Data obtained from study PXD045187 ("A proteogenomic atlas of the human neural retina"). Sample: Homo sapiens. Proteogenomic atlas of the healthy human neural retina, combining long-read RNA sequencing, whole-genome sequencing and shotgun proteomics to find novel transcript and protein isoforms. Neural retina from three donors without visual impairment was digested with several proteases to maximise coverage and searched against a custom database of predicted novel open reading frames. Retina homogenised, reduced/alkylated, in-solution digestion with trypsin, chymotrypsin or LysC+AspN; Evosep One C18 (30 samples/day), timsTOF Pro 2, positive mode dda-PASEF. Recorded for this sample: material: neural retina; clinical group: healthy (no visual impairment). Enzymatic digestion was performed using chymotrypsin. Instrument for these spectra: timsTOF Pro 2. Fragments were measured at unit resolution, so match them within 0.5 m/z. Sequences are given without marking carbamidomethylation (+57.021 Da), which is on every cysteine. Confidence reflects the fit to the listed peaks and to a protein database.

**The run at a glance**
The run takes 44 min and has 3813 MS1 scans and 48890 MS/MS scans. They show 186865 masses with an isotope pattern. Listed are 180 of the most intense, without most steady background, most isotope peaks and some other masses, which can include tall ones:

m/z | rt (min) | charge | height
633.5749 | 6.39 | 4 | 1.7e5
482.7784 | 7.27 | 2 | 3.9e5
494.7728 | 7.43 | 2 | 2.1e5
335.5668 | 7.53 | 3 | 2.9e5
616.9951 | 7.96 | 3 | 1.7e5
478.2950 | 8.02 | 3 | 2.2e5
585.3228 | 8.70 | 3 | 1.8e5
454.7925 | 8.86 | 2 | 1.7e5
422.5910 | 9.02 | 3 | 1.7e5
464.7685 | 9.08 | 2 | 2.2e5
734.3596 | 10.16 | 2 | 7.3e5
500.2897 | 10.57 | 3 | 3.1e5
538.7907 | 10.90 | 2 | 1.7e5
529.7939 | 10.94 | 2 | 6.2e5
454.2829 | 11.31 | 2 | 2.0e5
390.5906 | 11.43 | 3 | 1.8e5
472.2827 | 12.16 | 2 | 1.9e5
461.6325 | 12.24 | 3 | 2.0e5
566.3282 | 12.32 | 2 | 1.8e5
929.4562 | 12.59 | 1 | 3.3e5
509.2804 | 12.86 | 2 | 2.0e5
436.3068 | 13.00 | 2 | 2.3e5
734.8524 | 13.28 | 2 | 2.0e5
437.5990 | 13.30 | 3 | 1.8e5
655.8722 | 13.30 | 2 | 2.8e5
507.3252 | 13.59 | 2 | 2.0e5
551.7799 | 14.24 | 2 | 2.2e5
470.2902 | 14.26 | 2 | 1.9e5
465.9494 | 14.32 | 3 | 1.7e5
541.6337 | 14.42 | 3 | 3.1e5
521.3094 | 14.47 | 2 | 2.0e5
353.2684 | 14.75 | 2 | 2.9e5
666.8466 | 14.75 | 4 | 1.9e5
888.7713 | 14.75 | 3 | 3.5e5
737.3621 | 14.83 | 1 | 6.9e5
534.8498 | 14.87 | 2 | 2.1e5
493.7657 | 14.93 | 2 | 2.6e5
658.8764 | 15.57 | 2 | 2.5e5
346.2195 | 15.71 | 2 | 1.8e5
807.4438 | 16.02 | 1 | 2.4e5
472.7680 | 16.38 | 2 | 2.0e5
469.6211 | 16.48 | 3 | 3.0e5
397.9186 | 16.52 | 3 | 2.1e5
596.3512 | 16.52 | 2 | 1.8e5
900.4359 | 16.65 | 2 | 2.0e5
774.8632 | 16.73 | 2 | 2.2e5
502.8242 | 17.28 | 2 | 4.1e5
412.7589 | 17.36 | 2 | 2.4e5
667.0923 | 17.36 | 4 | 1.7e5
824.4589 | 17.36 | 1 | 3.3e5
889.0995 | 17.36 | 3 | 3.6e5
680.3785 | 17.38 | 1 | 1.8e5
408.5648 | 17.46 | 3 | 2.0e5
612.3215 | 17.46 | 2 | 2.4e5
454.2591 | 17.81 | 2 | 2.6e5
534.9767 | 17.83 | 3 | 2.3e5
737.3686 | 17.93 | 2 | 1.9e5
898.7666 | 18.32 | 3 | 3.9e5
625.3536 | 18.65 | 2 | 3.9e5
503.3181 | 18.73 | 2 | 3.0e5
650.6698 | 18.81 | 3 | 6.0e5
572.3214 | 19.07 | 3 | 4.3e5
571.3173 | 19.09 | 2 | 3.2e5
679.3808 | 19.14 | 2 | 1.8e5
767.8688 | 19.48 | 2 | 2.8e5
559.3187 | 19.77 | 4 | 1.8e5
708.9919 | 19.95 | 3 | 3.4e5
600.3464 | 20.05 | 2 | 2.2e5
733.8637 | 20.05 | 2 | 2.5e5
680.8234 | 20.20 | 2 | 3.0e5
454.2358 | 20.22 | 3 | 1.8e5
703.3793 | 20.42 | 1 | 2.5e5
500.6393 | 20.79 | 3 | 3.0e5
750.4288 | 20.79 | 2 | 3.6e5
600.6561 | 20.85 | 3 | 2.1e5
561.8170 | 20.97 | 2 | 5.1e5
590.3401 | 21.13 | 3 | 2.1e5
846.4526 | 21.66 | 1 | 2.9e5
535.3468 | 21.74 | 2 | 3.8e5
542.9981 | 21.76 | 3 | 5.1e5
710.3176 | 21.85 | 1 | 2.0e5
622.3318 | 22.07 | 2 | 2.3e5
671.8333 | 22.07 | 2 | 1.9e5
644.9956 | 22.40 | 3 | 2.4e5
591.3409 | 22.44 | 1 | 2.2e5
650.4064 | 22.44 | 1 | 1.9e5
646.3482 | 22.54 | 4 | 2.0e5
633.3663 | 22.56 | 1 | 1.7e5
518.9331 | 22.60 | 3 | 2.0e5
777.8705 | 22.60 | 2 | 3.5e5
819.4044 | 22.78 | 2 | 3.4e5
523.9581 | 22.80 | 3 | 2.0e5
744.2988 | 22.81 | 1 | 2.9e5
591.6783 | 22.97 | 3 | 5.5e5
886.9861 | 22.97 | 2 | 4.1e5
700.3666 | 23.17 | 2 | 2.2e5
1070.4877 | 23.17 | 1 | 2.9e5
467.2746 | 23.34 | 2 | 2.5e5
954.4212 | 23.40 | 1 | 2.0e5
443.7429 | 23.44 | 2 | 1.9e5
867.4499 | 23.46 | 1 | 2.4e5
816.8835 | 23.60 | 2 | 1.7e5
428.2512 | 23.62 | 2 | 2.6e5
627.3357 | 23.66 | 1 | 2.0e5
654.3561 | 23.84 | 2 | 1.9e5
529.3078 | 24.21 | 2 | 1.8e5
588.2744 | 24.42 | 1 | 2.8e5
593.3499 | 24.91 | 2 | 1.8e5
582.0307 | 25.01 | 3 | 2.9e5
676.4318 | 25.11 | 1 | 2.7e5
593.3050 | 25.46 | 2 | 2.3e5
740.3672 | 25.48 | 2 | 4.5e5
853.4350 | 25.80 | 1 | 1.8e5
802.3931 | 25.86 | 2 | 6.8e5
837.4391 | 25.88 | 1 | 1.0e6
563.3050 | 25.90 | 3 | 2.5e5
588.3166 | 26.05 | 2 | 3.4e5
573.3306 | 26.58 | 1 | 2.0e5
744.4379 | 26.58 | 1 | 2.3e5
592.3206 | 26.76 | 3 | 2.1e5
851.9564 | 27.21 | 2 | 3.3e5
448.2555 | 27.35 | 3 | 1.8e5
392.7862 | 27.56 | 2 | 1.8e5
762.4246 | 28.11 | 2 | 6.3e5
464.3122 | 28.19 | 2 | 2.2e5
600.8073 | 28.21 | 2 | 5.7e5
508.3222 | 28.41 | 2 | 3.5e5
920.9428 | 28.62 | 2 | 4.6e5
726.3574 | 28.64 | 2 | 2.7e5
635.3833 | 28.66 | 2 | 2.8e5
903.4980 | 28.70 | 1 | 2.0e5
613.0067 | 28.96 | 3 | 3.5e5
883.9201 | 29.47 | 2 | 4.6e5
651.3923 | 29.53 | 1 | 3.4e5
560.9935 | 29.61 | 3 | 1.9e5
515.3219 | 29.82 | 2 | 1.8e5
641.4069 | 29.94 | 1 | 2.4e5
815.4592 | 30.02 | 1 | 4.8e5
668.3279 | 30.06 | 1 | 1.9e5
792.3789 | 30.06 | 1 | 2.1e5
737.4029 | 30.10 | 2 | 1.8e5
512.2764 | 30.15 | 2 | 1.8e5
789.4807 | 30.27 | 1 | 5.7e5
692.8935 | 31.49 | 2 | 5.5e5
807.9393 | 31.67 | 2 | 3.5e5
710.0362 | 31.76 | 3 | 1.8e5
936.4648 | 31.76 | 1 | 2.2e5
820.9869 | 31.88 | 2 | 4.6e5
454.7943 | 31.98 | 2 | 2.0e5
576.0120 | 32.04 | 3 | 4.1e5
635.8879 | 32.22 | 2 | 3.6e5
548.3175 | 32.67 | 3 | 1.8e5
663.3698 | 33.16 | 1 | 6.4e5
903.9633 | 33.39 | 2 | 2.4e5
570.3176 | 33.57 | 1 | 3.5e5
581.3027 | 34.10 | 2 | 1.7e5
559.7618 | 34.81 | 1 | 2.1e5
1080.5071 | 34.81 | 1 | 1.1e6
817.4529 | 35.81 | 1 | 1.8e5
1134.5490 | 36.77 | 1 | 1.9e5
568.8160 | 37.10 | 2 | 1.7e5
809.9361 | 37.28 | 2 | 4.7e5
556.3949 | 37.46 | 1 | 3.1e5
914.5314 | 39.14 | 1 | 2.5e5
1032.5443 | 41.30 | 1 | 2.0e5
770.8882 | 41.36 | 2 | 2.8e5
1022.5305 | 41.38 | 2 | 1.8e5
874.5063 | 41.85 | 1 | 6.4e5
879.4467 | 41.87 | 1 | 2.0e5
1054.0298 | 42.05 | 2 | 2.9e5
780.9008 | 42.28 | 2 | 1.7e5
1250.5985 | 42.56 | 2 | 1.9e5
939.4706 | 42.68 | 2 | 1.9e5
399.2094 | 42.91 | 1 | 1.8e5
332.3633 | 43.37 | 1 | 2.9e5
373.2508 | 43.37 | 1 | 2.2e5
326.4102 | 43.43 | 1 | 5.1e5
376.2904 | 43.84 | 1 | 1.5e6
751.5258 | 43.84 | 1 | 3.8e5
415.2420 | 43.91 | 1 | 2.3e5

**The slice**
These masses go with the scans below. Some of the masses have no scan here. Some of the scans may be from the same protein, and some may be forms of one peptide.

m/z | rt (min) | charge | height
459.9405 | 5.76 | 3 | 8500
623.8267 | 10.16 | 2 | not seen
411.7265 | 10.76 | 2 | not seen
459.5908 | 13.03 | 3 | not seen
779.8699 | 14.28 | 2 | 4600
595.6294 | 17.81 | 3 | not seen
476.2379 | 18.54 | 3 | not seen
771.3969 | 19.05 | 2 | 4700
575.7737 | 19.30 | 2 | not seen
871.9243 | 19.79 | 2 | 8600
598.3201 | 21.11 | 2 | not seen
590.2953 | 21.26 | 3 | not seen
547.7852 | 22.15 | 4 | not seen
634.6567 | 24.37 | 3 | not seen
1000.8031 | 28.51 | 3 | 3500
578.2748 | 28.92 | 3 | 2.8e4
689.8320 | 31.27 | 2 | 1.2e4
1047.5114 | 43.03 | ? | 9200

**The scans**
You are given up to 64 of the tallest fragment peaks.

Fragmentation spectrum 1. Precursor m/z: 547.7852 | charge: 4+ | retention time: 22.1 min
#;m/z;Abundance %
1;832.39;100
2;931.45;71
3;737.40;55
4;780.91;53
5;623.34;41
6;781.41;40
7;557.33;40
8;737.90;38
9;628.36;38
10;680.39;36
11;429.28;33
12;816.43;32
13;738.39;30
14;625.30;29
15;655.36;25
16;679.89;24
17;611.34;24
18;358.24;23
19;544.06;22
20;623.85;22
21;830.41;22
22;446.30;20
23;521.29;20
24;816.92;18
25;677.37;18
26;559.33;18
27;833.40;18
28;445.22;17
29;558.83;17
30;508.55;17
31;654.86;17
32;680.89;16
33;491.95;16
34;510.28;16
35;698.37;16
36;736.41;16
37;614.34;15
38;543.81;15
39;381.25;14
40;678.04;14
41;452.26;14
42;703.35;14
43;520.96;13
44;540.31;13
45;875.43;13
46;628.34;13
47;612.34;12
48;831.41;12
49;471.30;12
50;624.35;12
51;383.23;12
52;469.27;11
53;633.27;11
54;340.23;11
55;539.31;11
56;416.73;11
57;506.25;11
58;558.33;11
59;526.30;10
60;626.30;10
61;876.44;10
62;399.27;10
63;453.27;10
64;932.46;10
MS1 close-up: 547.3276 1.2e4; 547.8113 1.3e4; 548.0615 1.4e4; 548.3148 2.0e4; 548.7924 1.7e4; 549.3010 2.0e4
Potential peptides:
#1 SAKAAQASDLEKIHLDEKSF, probability 99%
Peak annotations: 340.23: b4-H2O | 358.24: b4 | 381.25: y3 | 429.28: b5 | 510.28: y4 | 539.31: b6-H2O | 540.31: b6-NH3 | 557.33: b6 | 558.33: b6 isotope | 611.34: b7-NH3 or y16+++ | 623.34: y10++ | 625.30: y5 | 626.30: y5 isotope | 628.36: b7 | 679.89: y11++ | 698.37: b8-NH3 | 737.40: y12++ | 738.39: y6 | 780.91: y13++ | 816.43: y14++ | 830.41: b9 | 831.41: b9 isotope | 875.43: y7

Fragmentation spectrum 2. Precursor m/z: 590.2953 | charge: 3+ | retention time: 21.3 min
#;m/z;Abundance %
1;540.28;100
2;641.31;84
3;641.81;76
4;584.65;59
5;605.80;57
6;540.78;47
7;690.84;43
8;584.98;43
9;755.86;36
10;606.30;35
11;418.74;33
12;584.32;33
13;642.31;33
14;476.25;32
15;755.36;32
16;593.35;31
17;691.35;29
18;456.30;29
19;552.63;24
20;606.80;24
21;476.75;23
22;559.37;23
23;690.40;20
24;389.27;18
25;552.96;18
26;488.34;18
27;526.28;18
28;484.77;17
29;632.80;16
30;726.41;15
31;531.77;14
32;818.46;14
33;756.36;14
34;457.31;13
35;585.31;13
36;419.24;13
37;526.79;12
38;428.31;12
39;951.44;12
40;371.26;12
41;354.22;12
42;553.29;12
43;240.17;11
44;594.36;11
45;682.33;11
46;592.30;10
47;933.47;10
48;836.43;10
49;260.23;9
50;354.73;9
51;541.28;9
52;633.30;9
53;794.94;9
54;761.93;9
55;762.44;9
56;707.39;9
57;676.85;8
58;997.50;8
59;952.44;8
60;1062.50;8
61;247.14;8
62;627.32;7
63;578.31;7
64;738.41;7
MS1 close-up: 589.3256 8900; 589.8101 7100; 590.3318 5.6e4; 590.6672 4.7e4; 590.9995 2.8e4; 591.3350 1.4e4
Potential peptides:
#1 RWLHNEDQMAVEKL, probability 99%
Peak annotations: 260.23: y2 | 354.22: b5++ | 371.26: y3-H2O | 389.27: y3 | 418.74: b6++ | 428.31: a3 | 456.30: b3 | 476.25: b7++ | 488.34: y4 | 540.28: b8++ | 559.37: y5 | 584.65: p-H2O+++ | 593.35: b4 | 594.36: b4 isotope | 605.80: b9++ | 641.31: b10++ | 690.40: y6 | 690.84: b11++ | 707.39: b5 | 755.36: b12++ | 818.46: y7 or b6-H2O | 836.43: b6 | 933.47: y8 | 951.44: b7 | 952.44: b7 isotope | 1062.50: y9

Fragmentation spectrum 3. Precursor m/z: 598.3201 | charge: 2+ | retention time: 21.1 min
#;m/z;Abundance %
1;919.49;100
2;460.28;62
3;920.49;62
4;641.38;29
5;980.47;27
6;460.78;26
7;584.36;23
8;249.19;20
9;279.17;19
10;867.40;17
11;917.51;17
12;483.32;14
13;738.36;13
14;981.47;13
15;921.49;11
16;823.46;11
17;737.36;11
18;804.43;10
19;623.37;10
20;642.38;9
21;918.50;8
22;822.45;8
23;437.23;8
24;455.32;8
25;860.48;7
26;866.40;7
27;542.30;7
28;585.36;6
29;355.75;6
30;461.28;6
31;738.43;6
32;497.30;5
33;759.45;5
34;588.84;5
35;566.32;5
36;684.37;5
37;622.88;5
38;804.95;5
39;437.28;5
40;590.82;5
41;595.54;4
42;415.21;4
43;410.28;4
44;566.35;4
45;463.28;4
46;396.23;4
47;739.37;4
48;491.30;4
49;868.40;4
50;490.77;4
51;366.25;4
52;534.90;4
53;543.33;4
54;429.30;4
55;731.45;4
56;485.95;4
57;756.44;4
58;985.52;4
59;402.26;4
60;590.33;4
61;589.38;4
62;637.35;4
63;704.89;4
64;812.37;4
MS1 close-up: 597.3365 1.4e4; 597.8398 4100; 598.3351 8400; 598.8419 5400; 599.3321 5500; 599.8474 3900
Potential peptides:
#1 LYPKTGVTGPY, probability 99%
Peak annotations: 249.19: a2 | 279.17: y2 | 437.23: y4 | 460.28: y9++ | 731.45: a7 | 759.45: b7 | 804.43: y8-H2O | 822.45: y8 | 860.48: b8 | 917.51: b9 | 918.50: b9 isotope | 919.49: y9 | 920.49: y9 isotope

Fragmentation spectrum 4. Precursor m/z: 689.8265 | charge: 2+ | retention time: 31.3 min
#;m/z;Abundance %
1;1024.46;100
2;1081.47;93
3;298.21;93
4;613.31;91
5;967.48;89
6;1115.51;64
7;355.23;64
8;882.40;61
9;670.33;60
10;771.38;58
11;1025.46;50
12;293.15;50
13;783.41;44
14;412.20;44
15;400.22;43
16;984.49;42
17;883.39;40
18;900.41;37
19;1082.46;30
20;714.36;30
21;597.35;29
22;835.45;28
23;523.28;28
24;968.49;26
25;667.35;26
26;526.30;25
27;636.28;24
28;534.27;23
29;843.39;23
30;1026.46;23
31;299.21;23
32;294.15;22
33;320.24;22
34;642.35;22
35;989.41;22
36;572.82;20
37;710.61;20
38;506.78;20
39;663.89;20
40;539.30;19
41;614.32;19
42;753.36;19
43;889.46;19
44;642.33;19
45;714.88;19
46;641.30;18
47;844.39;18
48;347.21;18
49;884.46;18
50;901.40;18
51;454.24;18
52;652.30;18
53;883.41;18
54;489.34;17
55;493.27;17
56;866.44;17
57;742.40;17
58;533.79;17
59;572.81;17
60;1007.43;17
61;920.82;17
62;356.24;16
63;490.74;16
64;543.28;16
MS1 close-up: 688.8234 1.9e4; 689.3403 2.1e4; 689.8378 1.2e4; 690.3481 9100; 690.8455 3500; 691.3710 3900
Potential peptides:
#1 (+42.01)-AALGPSSQNVTEY, probability 90%
Peak annotations: 298.21: b3 | 355.23: b4 | 356.24: b4 isotope | 412.20: y3 | 493.27: y4-H2O | 539.30: b6 | 753.36: y6 | 967.48: b10 | 968.49: b10 isotope | 1007.43: y9-NH3 | 1024.46: y9 | 1025.46: y9 isotope | 1081.47: y10 | 1082.46: y10 isotope

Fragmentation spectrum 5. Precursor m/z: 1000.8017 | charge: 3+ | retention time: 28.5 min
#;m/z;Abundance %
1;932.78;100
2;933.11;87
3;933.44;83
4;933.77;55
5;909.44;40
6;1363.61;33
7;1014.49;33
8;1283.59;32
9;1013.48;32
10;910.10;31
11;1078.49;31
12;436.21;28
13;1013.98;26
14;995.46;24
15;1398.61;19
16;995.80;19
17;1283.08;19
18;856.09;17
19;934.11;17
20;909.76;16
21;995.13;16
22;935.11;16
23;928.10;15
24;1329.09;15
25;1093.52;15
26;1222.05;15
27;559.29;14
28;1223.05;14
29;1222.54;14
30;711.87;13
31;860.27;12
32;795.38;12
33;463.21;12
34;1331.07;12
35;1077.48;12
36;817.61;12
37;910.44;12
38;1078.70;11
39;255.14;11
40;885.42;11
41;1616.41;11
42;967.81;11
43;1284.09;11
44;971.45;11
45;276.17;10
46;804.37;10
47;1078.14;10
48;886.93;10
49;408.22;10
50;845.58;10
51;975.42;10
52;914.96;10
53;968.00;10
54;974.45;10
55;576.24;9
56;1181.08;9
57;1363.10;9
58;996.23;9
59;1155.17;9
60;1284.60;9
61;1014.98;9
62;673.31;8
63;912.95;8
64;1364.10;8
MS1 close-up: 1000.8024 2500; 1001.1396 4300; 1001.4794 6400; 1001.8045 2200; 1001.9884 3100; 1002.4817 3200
Potential peptides:
#1 GNTYPQWQPPAPHDPSKAAAAAADPNAAW, probability 90%
Peak annotations: 255.14: b3-H2O | 276.17: y2 | 408.22: a4 | 436.21: b4 | 673.31: y6 | 795.38: b14++ | 856.09: y25+++ | 909.44: b27+++ | 910.10: y26+++ | 932.78: b28+++ | 975.42: b8 | 995.13: p-H2O+++ | 1013.48: y21++ | 1077.48: y22++ | 1093.52: b21++ | 1222.05: b24++ | 1283.59: y25++ | 1363.61: b27++ | 1398.61: b28++

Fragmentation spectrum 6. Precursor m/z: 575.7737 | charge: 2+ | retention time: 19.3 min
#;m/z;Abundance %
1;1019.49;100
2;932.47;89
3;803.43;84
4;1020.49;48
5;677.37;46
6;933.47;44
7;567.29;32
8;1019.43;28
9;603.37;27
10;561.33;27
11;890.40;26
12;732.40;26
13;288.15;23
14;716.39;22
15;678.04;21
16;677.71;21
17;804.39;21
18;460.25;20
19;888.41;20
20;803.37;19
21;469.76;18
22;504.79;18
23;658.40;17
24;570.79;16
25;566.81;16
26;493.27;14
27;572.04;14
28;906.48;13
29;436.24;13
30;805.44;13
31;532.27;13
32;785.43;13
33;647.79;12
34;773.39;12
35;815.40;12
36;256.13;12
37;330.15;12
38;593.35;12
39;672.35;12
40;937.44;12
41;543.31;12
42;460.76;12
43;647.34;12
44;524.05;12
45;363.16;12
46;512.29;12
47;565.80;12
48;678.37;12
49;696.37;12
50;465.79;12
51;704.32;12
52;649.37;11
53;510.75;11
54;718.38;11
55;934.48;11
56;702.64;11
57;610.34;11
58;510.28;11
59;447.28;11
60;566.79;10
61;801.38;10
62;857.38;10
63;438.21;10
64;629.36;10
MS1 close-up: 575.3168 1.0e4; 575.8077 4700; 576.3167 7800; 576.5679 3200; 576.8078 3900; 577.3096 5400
Potential peptides:
#1 MSEAERVSEL, probability 99%
Peak annotations: 330.15: b3-H2O or y3-H2O | 447.28: y4 | 510.28: y9++ or b9++ | 566.81: p-H2O++ | 603.37: y5 | 704.32: b6 | 732.40: y6 | 785.43: y7-H2O or b7-H2O | 803.43: y7 | 804.39: y7 isotope | 890.40: b8 | 932.47: y8 | 933.47: y8 isotope | 1019.49: y9 | 1020.49: y9 isotope

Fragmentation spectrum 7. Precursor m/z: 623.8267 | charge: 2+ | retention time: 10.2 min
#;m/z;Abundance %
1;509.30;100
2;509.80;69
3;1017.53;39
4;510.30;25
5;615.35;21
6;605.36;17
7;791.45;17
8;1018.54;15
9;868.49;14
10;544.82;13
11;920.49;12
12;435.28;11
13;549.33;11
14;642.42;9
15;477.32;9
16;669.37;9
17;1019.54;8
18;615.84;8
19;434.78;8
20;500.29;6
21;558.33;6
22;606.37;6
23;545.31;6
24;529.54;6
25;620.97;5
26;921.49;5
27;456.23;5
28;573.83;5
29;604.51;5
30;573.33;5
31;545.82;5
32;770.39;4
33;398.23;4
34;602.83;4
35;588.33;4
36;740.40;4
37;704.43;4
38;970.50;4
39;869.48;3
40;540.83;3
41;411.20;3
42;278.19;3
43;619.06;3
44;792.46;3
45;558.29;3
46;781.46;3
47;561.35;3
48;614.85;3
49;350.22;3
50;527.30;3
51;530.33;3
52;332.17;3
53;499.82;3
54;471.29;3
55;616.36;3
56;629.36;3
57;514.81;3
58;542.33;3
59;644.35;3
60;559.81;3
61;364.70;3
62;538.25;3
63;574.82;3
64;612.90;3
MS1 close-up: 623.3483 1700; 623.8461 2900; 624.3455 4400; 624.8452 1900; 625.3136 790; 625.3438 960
Potential peptides:
#1 TGAPESVQKAKM, probability 99%
Peak annotations: 278.19: y2 | 332.17: y3-NH3 | 456.23: b5 | 477.32: y4 | 509.30: y9++ | 544.82: y10++ | 549.33: b11++ | 573.33: y11++ | 588.33: y5-NH3 | 605.36: y5 | 606.37: y5 isotope | 642.42: b7 | 704.43: y6 | 770.39: b8 | 791.45: y7 | 792.46: y7 isotope | 920.49: y8 | 921.49: y8 isotope | 1017.53: y9 | 1018.54: y9 isotope

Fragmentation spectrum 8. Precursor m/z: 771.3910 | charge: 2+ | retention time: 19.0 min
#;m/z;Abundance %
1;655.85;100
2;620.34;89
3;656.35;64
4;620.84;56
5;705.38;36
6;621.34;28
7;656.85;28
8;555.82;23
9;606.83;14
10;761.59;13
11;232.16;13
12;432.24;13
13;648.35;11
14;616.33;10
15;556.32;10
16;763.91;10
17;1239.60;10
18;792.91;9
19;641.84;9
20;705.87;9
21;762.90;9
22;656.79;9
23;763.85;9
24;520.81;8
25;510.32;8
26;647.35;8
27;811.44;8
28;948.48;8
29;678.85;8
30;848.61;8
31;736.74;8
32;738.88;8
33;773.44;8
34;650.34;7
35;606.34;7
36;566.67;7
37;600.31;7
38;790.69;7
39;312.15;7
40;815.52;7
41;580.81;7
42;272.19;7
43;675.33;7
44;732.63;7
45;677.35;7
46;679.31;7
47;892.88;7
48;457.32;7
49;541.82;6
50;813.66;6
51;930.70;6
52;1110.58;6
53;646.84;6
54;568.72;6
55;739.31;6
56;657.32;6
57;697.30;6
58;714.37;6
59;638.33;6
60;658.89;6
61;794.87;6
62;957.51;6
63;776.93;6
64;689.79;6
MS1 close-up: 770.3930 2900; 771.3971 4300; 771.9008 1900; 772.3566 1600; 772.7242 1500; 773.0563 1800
Potential peptides: unknown

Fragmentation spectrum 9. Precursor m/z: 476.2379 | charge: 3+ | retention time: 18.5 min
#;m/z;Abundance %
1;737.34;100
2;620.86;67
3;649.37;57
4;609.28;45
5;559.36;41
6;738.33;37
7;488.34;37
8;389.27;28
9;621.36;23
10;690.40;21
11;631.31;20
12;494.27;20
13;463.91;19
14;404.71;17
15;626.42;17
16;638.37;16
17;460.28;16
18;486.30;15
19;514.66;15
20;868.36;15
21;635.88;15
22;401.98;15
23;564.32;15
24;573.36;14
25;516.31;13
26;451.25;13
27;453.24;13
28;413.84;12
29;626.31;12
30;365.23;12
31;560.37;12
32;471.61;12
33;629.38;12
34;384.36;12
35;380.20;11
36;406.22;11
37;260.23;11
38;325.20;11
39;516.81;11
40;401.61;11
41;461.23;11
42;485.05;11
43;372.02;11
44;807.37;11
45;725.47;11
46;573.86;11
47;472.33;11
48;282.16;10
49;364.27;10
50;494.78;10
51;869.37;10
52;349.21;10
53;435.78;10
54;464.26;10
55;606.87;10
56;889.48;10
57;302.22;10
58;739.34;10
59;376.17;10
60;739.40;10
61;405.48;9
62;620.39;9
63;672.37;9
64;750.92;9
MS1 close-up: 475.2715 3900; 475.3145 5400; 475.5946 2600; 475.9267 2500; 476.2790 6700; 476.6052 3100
Relative to scan 2, the neutral mass is about 342.17 Da lighter. Shared peaks include that scan's y2, y3, y4, y5 and y6. Moved by the same mass: that scan's b5 to 365.23 (b3 here), b6 to 494.27 (b4 here), b7 to 609.28 (b5 here).
Potential peptides:
#1 LHNEDQMAVEKL, probability 99%
Peak annotations: 260.23: y2 | 365.23: b3 | 389.27: y3 | 488.34: y4 | 494.27: b4 | 559.36: y5 | 560.37: y5 isotope | 609.28: b5 | 690.40: y6 | 737.34: b6 | 738.33: b6 isotope | 868.36: b7 | 869.37: b7 isotope

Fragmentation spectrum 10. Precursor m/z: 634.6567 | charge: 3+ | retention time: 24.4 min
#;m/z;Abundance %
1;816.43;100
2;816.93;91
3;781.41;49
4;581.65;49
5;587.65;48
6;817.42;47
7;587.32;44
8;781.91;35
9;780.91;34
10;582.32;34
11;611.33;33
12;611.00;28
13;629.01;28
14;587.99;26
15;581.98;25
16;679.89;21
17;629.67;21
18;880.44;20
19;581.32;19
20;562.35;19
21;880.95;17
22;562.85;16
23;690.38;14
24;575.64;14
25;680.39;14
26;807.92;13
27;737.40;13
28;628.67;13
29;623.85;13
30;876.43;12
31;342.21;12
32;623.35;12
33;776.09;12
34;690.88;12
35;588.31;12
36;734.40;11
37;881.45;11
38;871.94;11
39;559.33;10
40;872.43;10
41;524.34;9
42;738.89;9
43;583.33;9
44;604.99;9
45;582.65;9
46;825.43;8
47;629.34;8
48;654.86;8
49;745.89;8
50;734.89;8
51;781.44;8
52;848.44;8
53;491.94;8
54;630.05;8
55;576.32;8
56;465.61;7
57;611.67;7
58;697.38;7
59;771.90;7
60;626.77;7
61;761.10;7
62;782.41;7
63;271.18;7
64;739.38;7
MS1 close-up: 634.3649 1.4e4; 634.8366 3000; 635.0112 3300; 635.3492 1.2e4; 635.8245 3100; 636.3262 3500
Compared with scan 1, this peptide measures about 286.16 Da lighter. Recurring here: scan 1's y10++, y11++, y12++, y13++ and y14++. Moved by the same mass: that scan's b6 to 271.18 (b3 here), b7 to 342.21 (b4 here).
Potential peptides:
#1 AAQASDLEKIHLDEKSF, probability 99%
Peak annotations: 271.18: b3 | 342.21: b4 | 587.65: y15+++ | 611.33: y16+++ | 623.35: y10++ | 679.89: y11++ | 737.40: y12++ | 771.90: y13-H2O++ | 780.91: y13++ | 816.43: y14++ | 825.43: b15++ | 880.44: y15++

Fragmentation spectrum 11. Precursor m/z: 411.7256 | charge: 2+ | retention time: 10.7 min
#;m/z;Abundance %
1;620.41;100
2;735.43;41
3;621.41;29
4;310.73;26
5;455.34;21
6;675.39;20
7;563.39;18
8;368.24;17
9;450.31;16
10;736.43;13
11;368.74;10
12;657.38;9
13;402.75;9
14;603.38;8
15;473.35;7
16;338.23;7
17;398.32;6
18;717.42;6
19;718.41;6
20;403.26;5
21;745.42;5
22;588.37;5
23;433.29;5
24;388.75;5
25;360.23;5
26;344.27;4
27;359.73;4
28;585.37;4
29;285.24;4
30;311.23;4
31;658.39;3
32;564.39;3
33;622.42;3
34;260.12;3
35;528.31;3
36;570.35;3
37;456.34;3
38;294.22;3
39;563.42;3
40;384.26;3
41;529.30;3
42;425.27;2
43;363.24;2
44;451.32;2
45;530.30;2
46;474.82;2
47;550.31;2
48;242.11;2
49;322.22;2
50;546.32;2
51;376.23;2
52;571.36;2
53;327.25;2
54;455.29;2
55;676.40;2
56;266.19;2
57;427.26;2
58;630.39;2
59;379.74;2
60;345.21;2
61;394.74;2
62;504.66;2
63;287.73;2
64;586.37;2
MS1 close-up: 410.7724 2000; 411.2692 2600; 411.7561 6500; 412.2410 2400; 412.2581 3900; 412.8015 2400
Potential peptides:
#1 SDGIRKF, probability 95%
Peak annotations: 242.11: b3-H2O | 260.12: b3 | 294.22: y2 | 310.73: y5++ | 368.24: y6++ | 402.75: p-H2O++ | 433.29: y3-NH3 | 450.31: y3 | 451.32: y3 isotope | 529.30: b5 | 563.39: y4 | 603.38: y5-NH3 | 620.41: y5 | 621.41: y5 isotope | 657.38: b6 | 658.39: b6 isotope | 717.42: y6-H2O | 735.43: y6 | 736.43: y6 isotope

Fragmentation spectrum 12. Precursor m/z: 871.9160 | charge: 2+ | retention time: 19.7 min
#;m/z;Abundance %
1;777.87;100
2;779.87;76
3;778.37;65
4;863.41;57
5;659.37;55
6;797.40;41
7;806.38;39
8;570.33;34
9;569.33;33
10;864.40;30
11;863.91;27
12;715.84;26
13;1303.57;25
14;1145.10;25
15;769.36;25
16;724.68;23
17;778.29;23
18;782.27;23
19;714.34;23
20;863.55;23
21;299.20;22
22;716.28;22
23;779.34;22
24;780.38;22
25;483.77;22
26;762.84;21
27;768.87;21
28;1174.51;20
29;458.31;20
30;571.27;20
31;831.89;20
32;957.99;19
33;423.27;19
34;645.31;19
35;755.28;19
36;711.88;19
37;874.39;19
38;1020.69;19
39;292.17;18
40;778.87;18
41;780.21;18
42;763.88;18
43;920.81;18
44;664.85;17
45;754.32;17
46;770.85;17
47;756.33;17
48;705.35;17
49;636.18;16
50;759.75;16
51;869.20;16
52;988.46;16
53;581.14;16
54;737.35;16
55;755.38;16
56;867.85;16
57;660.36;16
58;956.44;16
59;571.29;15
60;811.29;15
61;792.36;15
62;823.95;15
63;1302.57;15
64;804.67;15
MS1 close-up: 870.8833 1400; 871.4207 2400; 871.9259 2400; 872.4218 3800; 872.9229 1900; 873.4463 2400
Potential peptides:
#1 ALQQQADEAEDRAQGL, probability 99%
Peak annotations: 299.20: y3-H2O | 423.27: b4-H2O | 569.33: b5 | 659.37: y6 | 660.36: y6 isotope | 715.84: y13++ | 737.35: b7-H2O | 755.28: b7 | 777.87: b14++ | 779.87: y14++ | 806.38: b15++ | 988.46: y9 | 1174.51: y11 | 1302.57: y12

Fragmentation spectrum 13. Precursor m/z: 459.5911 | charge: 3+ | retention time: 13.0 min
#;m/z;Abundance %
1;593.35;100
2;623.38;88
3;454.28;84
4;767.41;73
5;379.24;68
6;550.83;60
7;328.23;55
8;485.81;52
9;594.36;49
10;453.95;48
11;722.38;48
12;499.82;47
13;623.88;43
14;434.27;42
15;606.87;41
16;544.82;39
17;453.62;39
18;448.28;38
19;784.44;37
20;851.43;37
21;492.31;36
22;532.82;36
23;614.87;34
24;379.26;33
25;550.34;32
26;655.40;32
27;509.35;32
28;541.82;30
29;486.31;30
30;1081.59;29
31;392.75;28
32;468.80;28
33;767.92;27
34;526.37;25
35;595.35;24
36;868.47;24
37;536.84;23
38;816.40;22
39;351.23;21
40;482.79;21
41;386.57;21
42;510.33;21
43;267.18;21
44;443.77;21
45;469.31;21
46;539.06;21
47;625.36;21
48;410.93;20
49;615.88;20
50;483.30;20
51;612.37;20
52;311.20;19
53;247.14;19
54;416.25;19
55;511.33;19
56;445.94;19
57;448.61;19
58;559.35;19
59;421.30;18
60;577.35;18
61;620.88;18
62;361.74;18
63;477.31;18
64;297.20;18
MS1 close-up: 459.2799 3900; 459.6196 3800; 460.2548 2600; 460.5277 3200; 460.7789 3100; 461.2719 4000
Potential peptides:
#1 KRLQEETLTKM, probability 99%
Peak annotations: 267.18: b2-H2O | 297.20: y5++ | 328.23: b5++ | 361.74: y6++ | 379.24: y3 | 392.75: b6++ | 453.95: p-H2O+++ | 492.31: y4 | 499.82: b8++ | 509.35: b4-NH3 | 526.37: b4 | 550.34: b9++ | 593.35: y5 | 594.36: y5 isotope | 655.40: b5 | 722.38: y6 | 784.44: b6 | 851.43: y7 | 868.47: b7-NH3 | 1081.59: b9-H2O

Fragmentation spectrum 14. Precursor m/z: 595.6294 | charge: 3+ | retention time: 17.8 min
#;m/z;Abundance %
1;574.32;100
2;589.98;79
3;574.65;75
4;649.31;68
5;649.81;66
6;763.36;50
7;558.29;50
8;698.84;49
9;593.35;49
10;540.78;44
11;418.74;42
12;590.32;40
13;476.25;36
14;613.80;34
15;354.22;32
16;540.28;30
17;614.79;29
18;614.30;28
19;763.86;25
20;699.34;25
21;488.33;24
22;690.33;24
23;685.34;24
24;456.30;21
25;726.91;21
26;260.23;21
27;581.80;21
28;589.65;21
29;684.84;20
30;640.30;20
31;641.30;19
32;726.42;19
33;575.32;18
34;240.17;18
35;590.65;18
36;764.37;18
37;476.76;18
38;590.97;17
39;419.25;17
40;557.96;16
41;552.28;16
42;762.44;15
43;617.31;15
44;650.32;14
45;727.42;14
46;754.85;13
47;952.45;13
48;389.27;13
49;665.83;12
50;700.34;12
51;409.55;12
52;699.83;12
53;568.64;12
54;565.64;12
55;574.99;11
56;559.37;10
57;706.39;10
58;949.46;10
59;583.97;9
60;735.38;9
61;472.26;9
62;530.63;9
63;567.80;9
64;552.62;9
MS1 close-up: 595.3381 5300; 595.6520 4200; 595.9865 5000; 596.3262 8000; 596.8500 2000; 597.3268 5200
Compared with scan 2, this peptide measures about 16.00 Da heavier. The peaks in common include scan 2's b3, b4, b6++, b7++, y2, y3 and y4. Shifted by that mass, divided by the ion's charge: scan 2's b9++ to 613.80, b10++ to 649.31, b11++ to 698.84, b12++ to 763.36, y6 to 706.39.
Potential peptides:
#1 RWLHNEDQM(+15.99)AVEKL, probability 99%
Peak annotations: 260.23: y2 | 389.27: y3 | 418.74: b6++ | 456.30: b3 | 476.25: b7++ | 488.33: y4 | 589.98: p-H2O+++ | 593.35: b4 | 613.80: b9++ | 649.31: b10++ | 698.84: b11++ | 706.39: y6 | 763.36: b12++ | 949.46: y8

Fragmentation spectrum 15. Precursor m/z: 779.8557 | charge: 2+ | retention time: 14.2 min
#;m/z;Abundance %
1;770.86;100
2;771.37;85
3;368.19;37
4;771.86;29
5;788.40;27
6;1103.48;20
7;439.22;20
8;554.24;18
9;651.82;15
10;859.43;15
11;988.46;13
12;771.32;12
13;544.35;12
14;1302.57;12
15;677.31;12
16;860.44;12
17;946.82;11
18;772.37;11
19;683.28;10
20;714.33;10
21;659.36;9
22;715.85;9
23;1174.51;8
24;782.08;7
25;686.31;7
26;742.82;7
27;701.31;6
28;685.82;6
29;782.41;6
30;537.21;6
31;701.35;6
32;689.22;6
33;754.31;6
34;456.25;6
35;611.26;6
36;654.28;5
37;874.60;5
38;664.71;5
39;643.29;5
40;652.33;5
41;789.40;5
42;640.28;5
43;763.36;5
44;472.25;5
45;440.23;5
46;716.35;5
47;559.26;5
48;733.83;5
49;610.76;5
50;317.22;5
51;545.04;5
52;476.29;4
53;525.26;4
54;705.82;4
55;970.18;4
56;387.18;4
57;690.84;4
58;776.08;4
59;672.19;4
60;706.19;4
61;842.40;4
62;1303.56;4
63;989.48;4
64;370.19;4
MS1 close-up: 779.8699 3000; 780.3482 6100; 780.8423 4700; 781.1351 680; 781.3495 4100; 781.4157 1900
Compared with scan 12, this peptide measures about 184.12 Da lighter. The peaks in common include that scan's y6, y9, y11, y12 and y13++. Moved by the same mass, divided by the ion's charge: that scan's b15++ to 714.33 (b13++ here).
Potential peptides:
#1 QQQADEAEDRAQGL, probability 99%
Peak annotations: 317.22: y3 | 368.19: b3-NH3 | 370.19: y4-H2O | 439.22: b4-NH3 | 440.23: b4-NH3 isotope | 456.25: b4 | 544.35: y5 | 554.24: b5-NH3 | 651.82: y12++ | 659.36: y6 | 683.28: b6-NH3 | 714.33: b13++ | 715.85: y13++ | 754.31: b7-NH3 | 770.86: p-H2O++ | 788.40: y7 | 789.40: y7 isotope | 842.40: y8-NH3 | 859.43: y8 | 988.46: y9 | 989.48: y9 isotope | 1103.48: y10 | 1174.51: y11 | 1302.57: y12 | 1303.56: y12 isotope

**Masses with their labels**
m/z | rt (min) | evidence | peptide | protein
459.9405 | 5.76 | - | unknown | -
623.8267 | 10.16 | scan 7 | TGAPESVQKAKM | KHSRP
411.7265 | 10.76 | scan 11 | SDGIRKF | TALDO1
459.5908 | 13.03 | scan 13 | KRLQEETLTKM | KHDRBS3
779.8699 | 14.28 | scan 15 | QQQADEAEDRAQGL | TPM4
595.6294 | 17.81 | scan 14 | RWLHNEDQM(+15.99)AVEKL | TALDO1
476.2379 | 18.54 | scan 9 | LHNEDQMAVEKL | TALDO1
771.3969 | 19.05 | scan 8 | unknown | -
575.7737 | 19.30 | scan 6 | MSEAERVSEL | PACSIN2
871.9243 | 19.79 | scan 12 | ALQQQADEAEDRAQGL | TPM4
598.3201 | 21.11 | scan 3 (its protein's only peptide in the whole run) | LYPKTGVTGPY | ATP5PB (rests on one peptide)
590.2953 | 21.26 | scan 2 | RWLHNEDQMAVEKL | TALDO1
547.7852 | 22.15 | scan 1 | SAKAAQASDLEKIHLDEKSF | TALDO1
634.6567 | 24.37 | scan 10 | AAQASDLEKIHLDEKSF | TALDO1
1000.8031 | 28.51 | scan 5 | GNTYPQWQPPAPHDPSKAAAAAADPNAAW | KHSRP
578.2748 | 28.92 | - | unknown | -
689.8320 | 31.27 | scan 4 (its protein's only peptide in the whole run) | (+42.01)-AALGPSSQNVTEY | GTF2F1 (rests on one peptide)
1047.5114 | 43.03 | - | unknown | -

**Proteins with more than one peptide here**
- Scans 1, 2, 9, 10, 11 and 14: 5 peptides of Transaldolase (TALDO1, P37837). These scans cover residues 275-315 of its 337 residues.
- Scans 5 and 7: 2 peptides of Far upstream element-binding protein 2 (KHSRP, Q92945). These scans cover residues 195-206 and 548-576 of its 711 residues.
- Scans 12 and 15: 2 peptides of Tropomyosin alpha-4 chain (TPM4, P67936). These scans cover residues 16-31 of its 248 residues.